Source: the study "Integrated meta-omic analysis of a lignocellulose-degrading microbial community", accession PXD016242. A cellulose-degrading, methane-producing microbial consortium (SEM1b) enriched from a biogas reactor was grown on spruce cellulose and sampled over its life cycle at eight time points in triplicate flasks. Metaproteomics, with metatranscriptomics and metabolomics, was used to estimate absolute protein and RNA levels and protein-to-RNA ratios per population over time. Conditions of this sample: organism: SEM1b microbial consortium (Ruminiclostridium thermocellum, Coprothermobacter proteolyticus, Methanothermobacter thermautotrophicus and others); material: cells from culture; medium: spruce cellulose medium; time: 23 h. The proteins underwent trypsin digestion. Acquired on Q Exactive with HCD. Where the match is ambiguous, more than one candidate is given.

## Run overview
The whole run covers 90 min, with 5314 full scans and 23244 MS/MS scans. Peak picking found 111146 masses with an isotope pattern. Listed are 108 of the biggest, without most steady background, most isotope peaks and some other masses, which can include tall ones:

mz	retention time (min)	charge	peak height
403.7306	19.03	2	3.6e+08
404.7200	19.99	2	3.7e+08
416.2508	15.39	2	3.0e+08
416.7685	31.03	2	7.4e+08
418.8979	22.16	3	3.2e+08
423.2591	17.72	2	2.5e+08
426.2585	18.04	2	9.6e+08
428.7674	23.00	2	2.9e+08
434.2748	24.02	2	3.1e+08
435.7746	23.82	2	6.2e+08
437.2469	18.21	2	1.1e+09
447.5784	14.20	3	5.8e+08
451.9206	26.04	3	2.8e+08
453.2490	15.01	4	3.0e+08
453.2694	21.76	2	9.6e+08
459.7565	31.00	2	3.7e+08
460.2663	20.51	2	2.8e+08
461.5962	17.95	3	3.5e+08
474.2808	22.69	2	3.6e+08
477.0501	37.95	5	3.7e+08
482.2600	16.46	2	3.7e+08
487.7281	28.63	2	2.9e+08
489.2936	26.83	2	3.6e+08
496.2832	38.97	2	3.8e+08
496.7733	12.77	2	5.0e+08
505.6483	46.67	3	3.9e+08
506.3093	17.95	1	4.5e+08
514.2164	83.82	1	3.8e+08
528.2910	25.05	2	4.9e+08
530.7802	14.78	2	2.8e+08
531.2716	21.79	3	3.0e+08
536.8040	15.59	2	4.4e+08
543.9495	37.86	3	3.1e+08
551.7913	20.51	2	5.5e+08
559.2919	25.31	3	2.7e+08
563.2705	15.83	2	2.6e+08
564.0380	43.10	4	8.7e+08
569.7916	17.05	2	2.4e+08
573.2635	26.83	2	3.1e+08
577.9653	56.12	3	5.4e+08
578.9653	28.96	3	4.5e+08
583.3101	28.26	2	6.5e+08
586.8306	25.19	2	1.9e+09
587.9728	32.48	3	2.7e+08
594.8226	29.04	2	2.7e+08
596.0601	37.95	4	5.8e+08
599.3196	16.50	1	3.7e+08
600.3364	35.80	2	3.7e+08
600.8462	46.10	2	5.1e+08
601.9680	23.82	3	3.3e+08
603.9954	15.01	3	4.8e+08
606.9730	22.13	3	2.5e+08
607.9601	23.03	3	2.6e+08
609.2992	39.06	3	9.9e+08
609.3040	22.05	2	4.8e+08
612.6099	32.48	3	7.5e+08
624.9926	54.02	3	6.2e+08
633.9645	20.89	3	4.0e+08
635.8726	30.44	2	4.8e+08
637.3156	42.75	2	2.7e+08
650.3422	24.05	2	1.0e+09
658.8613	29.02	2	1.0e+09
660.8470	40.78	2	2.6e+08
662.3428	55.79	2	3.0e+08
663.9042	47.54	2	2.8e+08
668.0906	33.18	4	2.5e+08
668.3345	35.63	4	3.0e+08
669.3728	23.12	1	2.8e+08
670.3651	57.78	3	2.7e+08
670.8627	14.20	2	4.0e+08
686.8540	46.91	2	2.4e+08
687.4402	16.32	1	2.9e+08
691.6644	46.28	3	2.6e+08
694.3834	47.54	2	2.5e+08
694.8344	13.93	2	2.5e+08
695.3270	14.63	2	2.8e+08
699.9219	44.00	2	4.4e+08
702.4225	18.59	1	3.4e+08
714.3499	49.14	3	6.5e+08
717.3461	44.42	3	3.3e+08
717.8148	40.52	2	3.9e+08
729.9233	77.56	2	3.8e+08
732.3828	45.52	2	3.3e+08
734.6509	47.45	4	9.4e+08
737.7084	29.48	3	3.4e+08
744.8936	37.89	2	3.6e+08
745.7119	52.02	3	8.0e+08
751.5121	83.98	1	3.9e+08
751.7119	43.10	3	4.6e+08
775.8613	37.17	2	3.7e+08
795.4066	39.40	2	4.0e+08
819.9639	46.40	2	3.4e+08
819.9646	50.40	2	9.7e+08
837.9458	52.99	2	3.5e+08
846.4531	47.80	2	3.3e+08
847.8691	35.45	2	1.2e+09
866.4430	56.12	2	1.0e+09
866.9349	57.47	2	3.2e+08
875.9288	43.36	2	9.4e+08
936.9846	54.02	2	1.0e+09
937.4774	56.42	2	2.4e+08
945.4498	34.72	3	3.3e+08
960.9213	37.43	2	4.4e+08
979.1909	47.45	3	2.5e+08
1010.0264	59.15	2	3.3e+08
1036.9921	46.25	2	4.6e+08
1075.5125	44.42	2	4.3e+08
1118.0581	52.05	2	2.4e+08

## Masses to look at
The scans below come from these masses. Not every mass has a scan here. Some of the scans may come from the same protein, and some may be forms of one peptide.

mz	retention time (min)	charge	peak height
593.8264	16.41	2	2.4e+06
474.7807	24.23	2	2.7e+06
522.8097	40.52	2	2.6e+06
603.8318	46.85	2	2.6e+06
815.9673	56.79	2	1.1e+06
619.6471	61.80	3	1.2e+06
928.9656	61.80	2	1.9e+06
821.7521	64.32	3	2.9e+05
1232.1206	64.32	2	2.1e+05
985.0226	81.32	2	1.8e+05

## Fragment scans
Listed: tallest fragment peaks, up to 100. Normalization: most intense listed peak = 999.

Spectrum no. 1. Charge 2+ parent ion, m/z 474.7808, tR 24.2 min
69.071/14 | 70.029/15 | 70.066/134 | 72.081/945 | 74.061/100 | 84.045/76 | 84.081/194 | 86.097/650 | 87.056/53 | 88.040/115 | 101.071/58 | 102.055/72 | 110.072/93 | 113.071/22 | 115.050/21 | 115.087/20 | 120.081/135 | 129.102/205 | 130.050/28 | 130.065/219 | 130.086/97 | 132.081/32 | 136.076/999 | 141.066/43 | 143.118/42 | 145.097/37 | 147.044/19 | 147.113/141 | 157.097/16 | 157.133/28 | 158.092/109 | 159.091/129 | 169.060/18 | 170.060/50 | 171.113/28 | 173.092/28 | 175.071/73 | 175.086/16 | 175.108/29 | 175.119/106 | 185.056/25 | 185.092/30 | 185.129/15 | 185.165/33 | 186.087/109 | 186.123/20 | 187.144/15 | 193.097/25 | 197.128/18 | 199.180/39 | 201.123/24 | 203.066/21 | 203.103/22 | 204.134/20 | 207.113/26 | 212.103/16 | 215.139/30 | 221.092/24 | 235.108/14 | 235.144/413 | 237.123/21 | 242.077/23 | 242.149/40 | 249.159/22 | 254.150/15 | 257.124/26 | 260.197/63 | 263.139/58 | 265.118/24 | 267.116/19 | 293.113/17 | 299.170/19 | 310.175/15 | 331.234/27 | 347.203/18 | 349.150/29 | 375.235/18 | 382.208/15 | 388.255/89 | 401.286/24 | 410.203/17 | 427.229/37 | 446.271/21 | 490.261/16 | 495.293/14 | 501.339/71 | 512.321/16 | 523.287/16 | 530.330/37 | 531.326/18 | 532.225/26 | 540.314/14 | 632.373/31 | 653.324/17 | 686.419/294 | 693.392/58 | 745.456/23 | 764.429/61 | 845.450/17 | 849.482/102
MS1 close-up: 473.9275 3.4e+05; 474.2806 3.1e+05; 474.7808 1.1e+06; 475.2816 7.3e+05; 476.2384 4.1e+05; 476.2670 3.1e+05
Peak labels:
mz,ion
72.081,imm. V
84.045,imm. Q-NH3
84.081,imm. K-NH3
86.097,imm. L/I
101.071,imm. Q
129.102,y1-H2O
130.086,y1-NH3
136.076,imm. Y
143.118,internal LG-CO
147.113,y1
157.133,internal AL-CO
158.092,internal GQ-CO
171.113,internal LG
185.129,internal AL
186.087,internal GQ
193.097,internal YG-CO
221.092,internal YG
235.144,a2
242.149,internal QL
260.197,y2
263.139,b2
299.170,internal GQL
331.234,y3
349.150,internal YGQ
388.255,y4
501.339,y5
686.419,y7
849.482,y8
Best hit: VYGQLGALK (99%)
Protein: tRNA-2-methylthio-N(6)-dimethylallyladenosine synthase (miaB, A0A1H2Y7V0, Tepidimicrobium xylanilyticum)

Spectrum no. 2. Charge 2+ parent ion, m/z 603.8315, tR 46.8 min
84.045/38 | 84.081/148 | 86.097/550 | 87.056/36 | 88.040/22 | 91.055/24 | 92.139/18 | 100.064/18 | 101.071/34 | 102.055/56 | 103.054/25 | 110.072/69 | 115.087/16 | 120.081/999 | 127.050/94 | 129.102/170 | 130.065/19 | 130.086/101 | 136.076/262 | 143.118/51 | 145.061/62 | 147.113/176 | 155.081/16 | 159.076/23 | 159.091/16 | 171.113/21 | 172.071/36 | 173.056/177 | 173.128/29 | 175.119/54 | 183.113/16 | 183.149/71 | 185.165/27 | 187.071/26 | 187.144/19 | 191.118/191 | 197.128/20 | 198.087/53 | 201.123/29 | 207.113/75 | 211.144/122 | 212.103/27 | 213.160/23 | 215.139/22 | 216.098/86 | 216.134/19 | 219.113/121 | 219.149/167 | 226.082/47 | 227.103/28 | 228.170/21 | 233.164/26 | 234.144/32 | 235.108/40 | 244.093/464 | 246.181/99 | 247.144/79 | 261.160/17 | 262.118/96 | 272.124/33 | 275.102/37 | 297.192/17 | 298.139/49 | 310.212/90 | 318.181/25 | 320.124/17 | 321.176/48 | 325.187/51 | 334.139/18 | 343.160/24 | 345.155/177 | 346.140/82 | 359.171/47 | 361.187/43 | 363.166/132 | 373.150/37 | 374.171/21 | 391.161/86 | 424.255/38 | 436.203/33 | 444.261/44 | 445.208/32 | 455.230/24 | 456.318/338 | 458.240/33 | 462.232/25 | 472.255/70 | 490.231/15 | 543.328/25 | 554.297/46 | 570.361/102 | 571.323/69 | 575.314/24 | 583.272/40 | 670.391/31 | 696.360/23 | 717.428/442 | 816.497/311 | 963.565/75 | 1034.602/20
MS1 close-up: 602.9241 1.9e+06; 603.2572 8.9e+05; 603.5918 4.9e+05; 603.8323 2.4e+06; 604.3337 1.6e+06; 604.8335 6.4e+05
Peak labels:
mz,ion
84.081,imm. K-NH3
86.097,imm. L/I
87.056,imm. N
88.040,imm. D
120.081,imm. F
129.102,y1-H2O
130.086,y1-NH3
145.061,a2
147.113,y1
159.076,internal DA-CO
173.056,b2
183.149,internal PL-CO
185.165,internal LV-CO
187.071,internal DA
191.118,internal AF-CO
211.144,internal PL
212.103,internal NP
213.160,internal LV
216.098,a3
219.113,internal AF
219.149,internal FV-CO
226.082,b3-H2O
228.170,y2-H2O
244.093,b3
246.181,y2
247.144,internal FV
262.118,internal FN
310.212,internal PLV
318.181,internal AFV
325.187,internal NPL
334.139,internal DAF
359.171,internal FNP
361.187,internal VFN
363.166,a4
373.150,b4-H2O
391.161,b4
424.255,internal NPLV
456.318,y4
458.240,internal VFNP
462.232,a5
472.255,internal FNPL
490.231,b5
570.361,y5
575.314,y10^2
717.428,y6
816.497,y7
963.565,y8
1034.602,y9
Best hit: GDAFVFNPLVK (99%)
Protein: Methyl-coenzyme M reductase subunit alpha (mcrA, A0A842YQM3, Methanothermobacter thermautotrophicus)

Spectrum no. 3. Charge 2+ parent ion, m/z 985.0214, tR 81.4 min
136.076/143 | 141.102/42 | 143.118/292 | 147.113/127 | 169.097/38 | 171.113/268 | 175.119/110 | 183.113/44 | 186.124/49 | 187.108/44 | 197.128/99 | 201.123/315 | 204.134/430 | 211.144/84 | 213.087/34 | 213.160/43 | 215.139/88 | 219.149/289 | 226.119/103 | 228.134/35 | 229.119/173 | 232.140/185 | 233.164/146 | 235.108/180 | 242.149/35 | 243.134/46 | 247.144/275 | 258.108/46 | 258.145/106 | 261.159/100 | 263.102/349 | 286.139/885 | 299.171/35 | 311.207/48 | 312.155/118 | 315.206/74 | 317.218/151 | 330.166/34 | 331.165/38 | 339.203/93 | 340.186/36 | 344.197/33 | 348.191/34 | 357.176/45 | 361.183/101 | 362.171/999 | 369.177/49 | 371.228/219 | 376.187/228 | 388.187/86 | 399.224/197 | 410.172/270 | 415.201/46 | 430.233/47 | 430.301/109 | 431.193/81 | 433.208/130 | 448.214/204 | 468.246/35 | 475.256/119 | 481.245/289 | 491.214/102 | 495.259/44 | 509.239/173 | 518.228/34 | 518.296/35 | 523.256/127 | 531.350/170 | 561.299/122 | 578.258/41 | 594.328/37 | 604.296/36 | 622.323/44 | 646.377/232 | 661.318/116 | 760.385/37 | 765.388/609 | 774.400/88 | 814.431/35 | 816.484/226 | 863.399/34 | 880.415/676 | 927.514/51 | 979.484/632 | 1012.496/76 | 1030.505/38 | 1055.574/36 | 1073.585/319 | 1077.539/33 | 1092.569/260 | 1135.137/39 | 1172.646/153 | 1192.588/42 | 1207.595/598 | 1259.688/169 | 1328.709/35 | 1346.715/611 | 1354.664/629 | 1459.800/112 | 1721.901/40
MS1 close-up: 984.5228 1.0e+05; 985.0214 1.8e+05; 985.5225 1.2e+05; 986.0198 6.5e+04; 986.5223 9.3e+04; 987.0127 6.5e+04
Peak labels:
mz,ion
147.113,y1
186.124,y2-H2O
187.108,y2-NH3
204.134,y2
219.149,a2
247.144,b2
286.139,internal GID
299.171,internal QGI
312.155,internal IDT-H2O
317.218,y3
330.166,internal IDT
348.191,internal FIS
357.176,internal VEQ
362.171,b3
376.187,internal DFI
410.172,internal FDF
430.301,y4
481.245,a4
509.239,b4
523.256,internal FDFI
531.350,y5
594.328,a5
622.323,b5
646.377,y6
816.484,y8
927.514,y9-NH3
1055.574,y10-H2O
1073.585,y10
1172.646,y11
1259.688,y12
1328.709,y13-H2O
1346.715,y13
1459.800,y14
1721.901,y16
Best hit: VFDFISSVEQGIDTLIGK selected as M+1 (99%)
Protein: TROVE domain-containing protein (Cthe_2764, A3DJ34, Acetivibrio thermocellus)

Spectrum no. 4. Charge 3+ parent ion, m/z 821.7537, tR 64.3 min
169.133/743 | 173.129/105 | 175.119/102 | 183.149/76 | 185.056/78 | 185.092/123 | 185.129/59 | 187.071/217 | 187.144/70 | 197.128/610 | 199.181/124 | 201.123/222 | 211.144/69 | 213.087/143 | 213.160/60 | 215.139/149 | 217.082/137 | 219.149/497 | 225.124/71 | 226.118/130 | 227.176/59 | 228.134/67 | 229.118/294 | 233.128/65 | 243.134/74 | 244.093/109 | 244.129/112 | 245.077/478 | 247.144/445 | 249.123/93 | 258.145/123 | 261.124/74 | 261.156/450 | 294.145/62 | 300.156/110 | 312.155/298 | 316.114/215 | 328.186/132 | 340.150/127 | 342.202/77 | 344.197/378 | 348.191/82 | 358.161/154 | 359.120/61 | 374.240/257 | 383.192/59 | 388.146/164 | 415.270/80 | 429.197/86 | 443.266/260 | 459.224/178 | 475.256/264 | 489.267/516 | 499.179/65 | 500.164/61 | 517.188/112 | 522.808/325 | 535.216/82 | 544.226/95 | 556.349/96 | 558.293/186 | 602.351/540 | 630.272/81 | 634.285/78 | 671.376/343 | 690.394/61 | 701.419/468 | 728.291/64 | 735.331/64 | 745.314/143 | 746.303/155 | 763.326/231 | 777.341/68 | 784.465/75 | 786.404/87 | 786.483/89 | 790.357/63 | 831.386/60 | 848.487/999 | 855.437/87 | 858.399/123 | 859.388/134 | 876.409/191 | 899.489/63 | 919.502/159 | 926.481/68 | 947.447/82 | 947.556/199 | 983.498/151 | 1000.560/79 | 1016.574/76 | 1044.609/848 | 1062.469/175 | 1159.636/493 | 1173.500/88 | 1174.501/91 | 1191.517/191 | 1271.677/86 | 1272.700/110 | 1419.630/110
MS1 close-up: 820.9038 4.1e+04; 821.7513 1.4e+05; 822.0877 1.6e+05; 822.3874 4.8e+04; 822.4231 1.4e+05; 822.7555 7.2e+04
Peak labels:
mz,ion
169.133,internal PV-CO
185.092,internal DP-CO
185.129,internal IA
187.071,internal AD
197.128,internal PV
201.123,internal ID-CO
213.087,internal DP
213.160,internal VI
215.139,internal EI-CO
217.082,internal DE-CO
219.149,a2
225.124,internal EI-H2O
228.134,internal IN
229.118,internal ID
243.134,internal EI
244.129,y2-NH3
245.077,internal DE
247.144,b2
249.123,internal FT
261.156,y2
300.156,internal IAD
312.155,internal DPV
316.114,internal ADE
328.186,internal VID
340.150,internal DEI-H2O
342.202,internal IDI
344.197,internal PVF
348.191,b3
358.161,internal DEI
359.120,internal NDE
374.240,y3
388.146,internal TGND
429.197,internal DEIA
443.266,internal PVFV
459.224,internal DPVF
475.256,internal FVID
489.267,y4
522.808,y9^2
556.349,internal PVFVI
602.351,y5
634.285,b6
671.376,internal PVFVID
701.419,y6
735.331,a7
745.314,b7-H2O
746.303,b7-NH3
763.326,b7
848.487,y7
858.399,b8-H2O
859.388,b8-NH3
876.409,b8
947.447,b9
947.556,y8
1044.609,y9
1062.469,b10
1159.636,y10
1173.500,b11-H2O
1174.501,b11-NH3
1191.517,b11
1419.630,b13
Best hit: VFTGNDEIADEIDPVFVIDINK (99%)
Protein: Methyl-coenzyme M reductase subunit alpha (mcrA, A0A842YQM3, Methanothermobacter thermautotrophicus)

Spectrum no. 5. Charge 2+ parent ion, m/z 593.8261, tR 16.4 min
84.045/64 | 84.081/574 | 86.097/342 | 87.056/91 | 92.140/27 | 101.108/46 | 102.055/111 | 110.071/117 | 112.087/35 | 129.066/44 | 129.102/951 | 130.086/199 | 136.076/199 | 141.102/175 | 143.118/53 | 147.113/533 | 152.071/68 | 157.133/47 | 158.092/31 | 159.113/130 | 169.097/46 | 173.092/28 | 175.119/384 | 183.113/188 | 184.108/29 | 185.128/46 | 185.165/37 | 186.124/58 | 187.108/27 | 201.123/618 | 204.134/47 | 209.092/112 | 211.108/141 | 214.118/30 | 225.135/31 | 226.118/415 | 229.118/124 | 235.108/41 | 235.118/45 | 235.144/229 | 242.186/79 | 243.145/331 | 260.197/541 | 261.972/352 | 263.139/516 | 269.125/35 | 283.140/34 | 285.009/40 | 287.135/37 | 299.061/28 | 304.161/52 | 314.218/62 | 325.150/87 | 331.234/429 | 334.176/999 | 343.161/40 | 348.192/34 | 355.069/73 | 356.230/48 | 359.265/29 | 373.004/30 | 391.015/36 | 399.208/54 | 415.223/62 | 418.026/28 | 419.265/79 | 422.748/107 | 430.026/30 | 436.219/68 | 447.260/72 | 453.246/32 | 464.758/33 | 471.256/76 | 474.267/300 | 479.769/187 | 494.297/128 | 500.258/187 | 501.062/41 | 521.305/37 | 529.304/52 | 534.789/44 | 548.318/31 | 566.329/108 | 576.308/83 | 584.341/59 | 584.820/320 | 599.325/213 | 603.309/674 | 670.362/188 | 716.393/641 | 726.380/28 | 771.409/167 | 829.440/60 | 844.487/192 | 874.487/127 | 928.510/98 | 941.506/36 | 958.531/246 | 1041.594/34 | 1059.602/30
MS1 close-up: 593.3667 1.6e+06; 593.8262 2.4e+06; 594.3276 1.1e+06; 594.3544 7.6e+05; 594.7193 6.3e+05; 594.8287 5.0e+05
Peak labels: none made
Best hit: unknown

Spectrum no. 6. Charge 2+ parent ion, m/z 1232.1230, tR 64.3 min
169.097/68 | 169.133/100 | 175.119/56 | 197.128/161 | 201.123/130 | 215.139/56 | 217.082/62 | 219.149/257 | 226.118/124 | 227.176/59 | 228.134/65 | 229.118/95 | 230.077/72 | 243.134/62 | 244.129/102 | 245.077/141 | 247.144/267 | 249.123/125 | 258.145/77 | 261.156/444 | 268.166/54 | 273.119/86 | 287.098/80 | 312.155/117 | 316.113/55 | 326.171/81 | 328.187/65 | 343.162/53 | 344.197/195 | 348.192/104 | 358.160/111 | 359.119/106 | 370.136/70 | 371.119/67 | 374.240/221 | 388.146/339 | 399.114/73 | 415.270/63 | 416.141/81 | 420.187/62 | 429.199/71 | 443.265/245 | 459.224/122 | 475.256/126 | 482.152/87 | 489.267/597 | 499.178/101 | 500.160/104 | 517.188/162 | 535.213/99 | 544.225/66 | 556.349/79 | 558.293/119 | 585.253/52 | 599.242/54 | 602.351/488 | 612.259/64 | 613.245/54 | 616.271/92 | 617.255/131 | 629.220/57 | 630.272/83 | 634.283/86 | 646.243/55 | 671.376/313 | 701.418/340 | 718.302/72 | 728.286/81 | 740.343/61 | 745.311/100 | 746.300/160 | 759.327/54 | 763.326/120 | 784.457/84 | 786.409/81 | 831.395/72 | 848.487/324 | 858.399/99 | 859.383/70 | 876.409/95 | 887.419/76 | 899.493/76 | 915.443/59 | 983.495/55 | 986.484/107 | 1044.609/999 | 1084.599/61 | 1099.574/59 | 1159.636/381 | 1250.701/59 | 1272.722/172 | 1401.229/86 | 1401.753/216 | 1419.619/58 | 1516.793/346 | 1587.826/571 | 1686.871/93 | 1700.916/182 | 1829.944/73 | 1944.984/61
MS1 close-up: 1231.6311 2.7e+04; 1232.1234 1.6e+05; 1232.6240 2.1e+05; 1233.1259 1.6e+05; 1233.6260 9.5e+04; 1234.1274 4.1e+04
Same neutral mass as scan 4, in a different charge state and at about the same time. Recurring here: scan 4's y2, y3, y4, y5, y6, y7, y9 and y10.
Peak labels:
mz,ion
169.133,internal PV-CO
197.128,internal PV
201.123,internal ID-CO
215.139,internal EI-CO
217.082,internal DE-CO
219.149,a2
228.134,internal IN
229.118,internal ID
230.077,internal ND
243.134,internal EI
244.129,y2-NH3
245.077,internal DE
247.144,b2
249.123,internal FT
261.156,y2
273.119,internal TGN
287.098,internal GND
312.155,internal DPV
316.113,internal ADE
326.171,internal IDP
328.187,internal VID
343.162,internal DIN
344.197,internal PVF
348.192,b3
358.160,internal DEI
359.119,internal NDE
374.240,y3
388.146,internal TGND
416.141,internal GNDE
420.187,internal FTGN
429.199,internal DEIA
443.265,internal PVFV
459.224,internal DPVF
475.256,internal FVID
489.267,y4
556.349,internal PVFVI
602.351,y5
616.271,b6-H2O
617.255,b6-NH3
634.283,b6
671.376,internal PVFVID
701.418,y6
745.311,b7-H2O
746.300,b7-NH3
763.326,b7
848.487,y7
858.399,b8-H2O
859.383,b8-NH3
876.409,b8
1044.609,y9
1159.636,y10
1272.722,y11
1401.753,y12
1419.619,b13
1516.793,y13
1587.826,y14
1700.916,y15
1829.944,y16
1944.984,y17
Best hit: VFTGNDEIADEIDPVFVIDINK (99%)
Protein: Methyl-coenzyme M reductase subunit alpha (mcrA, A0A842YQM3, Methanothermobacter thermautotrophicus)

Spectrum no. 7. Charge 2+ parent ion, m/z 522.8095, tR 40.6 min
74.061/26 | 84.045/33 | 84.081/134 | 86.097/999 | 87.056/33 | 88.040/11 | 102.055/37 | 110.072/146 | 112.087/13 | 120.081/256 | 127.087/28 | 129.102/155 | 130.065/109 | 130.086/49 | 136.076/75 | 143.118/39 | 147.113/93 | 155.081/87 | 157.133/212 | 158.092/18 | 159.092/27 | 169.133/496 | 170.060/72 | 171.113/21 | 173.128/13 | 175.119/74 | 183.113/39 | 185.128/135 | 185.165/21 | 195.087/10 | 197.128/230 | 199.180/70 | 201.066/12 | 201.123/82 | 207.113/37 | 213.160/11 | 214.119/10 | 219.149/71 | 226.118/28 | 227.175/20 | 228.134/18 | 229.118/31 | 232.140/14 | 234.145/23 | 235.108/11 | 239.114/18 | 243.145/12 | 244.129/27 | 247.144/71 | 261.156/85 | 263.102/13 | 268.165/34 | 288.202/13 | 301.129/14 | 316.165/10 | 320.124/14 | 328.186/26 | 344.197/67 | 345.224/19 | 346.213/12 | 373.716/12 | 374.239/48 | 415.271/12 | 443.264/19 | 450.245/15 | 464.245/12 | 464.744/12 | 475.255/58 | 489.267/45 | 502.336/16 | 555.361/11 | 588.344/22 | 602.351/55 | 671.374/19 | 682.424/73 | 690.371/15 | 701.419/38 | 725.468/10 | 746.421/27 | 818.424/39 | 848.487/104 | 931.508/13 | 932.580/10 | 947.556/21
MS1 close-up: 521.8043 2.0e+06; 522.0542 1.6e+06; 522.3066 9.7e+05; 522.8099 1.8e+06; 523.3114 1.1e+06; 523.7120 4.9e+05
Compared with scan 6, the neutral mass is about 1418.63 Da lighter. The peaks in common include that scan's y2, y3, y4, y5, y6 and y7.
Peak labels:
mz,ion
84.081,imm. K-NH3
86.097,imm. L/I
87.056,imm. N
88.040,imm. D
120.081,imm. F
129.102,y1-H2O
130.086,y1-NH3
147.113,y1
169.133,a2
185.165,internal VI-CO
197.128,b2
201.123,internal ID-CO
213.160,internal VI
219.149,internal VF-CO
228.134,internal IN
229.118,internal ID
243.145,y2-H2O
244.129,y2-NH3
247.144,internal VF
261.156,y2
328.186,internal VID
344.197,b3
346.213,internal VFV
374.239,y3
415.271,a4
443.264,b4
475.255,internal FVID
489.267,y4
602.351,y5
671.374,b6
701.419,y6
848.487,y7
947.556,y8
Best hit: PVFVIDINK (99%)
Protein: Methyl-coenzyme M reductase subunit alpha (mcrA, A0A842YQM3, Methanothermobacter thermautotrophicus)

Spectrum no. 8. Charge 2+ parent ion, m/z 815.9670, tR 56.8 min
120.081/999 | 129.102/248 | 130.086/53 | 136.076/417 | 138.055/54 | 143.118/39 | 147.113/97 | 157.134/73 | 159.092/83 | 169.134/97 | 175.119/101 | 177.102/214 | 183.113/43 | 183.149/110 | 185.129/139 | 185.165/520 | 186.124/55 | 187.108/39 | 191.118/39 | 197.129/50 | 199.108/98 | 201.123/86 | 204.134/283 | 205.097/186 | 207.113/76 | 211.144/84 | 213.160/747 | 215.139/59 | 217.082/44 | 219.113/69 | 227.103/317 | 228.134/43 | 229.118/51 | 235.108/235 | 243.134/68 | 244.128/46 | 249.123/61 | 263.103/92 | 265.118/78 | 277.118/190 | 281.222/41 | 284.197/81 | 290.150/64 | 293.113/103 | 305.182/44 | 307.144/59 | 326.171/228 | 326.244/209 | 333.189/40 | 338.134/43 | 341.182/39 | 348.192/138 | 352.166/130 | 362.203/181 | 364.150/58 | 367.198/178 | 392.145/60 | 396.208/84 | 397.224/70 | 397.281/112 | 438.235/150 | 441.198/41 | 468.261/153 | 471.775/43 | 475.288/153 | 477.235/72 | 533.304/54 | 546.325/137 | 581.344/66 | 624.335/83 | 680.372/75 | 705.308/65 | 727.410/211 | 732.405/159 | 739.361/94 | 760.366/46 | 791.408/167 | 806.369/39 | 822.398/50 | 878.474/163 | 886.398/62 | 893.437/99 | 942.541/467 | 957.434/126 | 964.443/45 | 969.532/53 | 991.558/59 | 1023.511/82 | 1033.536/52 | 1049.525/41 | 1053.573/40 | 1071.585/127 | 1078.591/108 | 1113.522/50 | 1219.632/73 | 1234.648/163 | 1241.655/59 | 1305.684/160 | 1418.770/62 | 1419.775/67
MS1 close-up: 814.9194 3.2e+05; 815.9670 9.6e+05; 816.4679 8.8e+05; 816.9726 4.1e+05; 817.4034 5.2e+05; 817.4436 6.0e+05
Peak labels:
mz,ion
129.102,y1-H2O
130.086,y1-NH3
136.076,imm. Y
147.113,y1
159.092,imm. W
185.165,a2
186.124,y2-H2O
187.108,y2-NH3
204.134,y2
213.160,b2
284.197,internal VIA
305.182,y3
326.244,b3
348.192,internal IAY
362.203,y4
364.150,internal AYE
397.224,internal PIW
397.281,b4
468.261,internal PIWA
471.775,y9^2
475.288,y5
477.235,internal IAYE
546.325,y6
581.344,internal PIWAI
732.405,y7
942.541,y9
1053.573,y10-H2O
1071.585,y10
1234.648,y11
1305.684,y12
1418.770,y13
1419.775,y13+i
Best hit: LVIAYEPIWAIGTGK (99%)
Protein: Triosephosphate isomerase (tpiA, L7VQH0, Thermoclostridium stercorarium)

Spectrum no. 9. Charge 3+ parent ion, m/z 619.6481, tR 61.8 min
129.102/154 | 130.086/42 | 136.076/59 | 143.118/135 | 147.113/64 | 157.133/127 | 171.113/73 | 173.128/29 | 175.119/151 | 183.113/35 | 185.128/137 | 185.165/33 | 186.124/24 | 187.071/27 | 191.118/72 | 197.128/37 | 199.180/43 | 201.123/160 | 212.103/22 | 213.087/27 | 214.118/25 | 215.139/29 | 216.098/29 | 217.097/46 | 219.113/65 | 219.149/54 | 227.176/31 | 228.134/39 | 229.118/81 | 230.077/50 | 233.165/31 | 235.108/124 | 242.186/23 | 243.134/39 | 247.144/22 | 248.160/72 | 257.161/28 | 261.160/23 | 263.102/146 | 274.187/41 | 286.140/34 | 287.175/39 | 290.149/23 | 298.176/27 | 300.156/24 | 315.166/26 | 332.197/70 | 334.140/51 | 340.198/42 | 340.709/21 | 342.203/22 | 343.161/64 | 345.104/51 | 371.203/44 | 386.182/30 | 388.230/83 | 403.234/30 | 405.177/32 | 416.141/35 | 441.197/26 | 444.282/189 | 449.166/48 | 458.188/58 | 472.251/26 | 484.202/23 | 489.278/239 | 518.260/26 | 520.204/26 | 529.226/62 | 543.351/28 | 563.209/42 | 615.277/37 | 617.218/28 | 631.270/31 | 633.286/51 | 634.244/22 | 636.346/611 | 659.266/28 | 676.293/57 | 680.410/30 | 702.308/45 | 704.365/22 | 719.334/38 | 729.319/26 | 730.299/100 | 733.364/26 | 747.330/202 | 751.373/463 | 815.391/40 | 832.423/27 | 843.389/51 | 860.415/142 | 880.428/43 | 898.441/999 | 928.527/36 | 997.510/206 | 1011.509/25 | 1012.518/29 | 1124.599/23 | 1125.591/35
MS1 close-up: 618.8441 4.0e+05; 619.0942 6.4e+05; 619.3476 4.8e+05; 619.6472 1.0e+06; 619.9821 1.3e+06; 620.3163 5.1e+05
Peak labels:
mz,ion
157.133,a2
175.119,y1
185.128,b2
186.124,internal NV-CO
187.071,internal AD
191.118,internal AF-CO
214.118,internal NV
216.098,internal TN
219.113,internal AF
219.149,internal VF-CO
228.134,internal NL
230.077,internal DN
235.108,internal FD-CO
247.144,internal VF
257.161,y2-NH3
263.102,internal FD
274.187,y2
290.149,internal AFA
315.166,internal TNV
332.197,b3
334.140,internal FAD
343.161,internal DNL
345.104,internal DDN
371.203,y3-NH3
388.230,y3
403.234,b4
405.177,internal AFAD
416.141,internal ADDN
449.166,internal FADD
458.188,internal DDNL
472.251,y4-NH3
489.278,y4
518.260,b5
615.277,b6-H2O
633.286,b6
636.346,y5
719.334,y12-NH3^2
729.319,b7-H2O
730.299,b7-NH3
733.364,y6-H2O
747.330,b7
751.373,y6
832.423,a8
843.389,b8-NH3
860.415,b8
880.428,y7-H2O
898.441,y7
997.510,y8
Best hit: IAFADDNLVFDFTNVR (99%)
Protein: Methyl-coenzyme M reductase subunit alpha (mcrA, A0A842YQM3, Methanothermobacter thermautotrophicus)

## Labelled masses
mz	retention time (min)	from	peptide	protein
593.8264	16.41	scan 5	unknown	-
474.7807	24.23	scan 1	VYGQLGALK	miaB
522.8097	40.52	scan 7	PVFVIDINK	mcrA
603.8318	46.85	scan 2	GDAFVFNPLVK	mcrA
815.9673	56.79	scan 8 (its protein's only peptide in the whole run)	LVIAYEPIWAIGTGK	tpiA (rests on one peptide)
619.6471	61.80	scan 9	IAFADDNLVFDFTNVR	mcrA
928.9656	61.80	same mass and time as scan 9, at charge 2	IAFADDNLVFDFTNVR	mcrA
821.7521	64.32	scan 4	VFTGNDEIADEIDPVFVIDINK	mcrA
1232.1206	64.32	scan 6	VFTGNDEIADEIDPVFVIDINK	mcrA
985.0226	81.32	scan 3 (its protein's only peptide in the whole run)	VFDFISSVEQGIDTLIGK selected as M+1	TROVE domain-containing protein (A3DJ34) (rests on one peptide)

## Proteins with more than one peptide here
- Scans 2, 4, 6, 7 and 9: 4 peptides of Methyl-coenzyme M reductase subunit alpha (mcrA, A0A842YQM3, Methanothermobacter thermautotrophicus). These scans cover residues 165-186 and 500-526 of its 550 residues.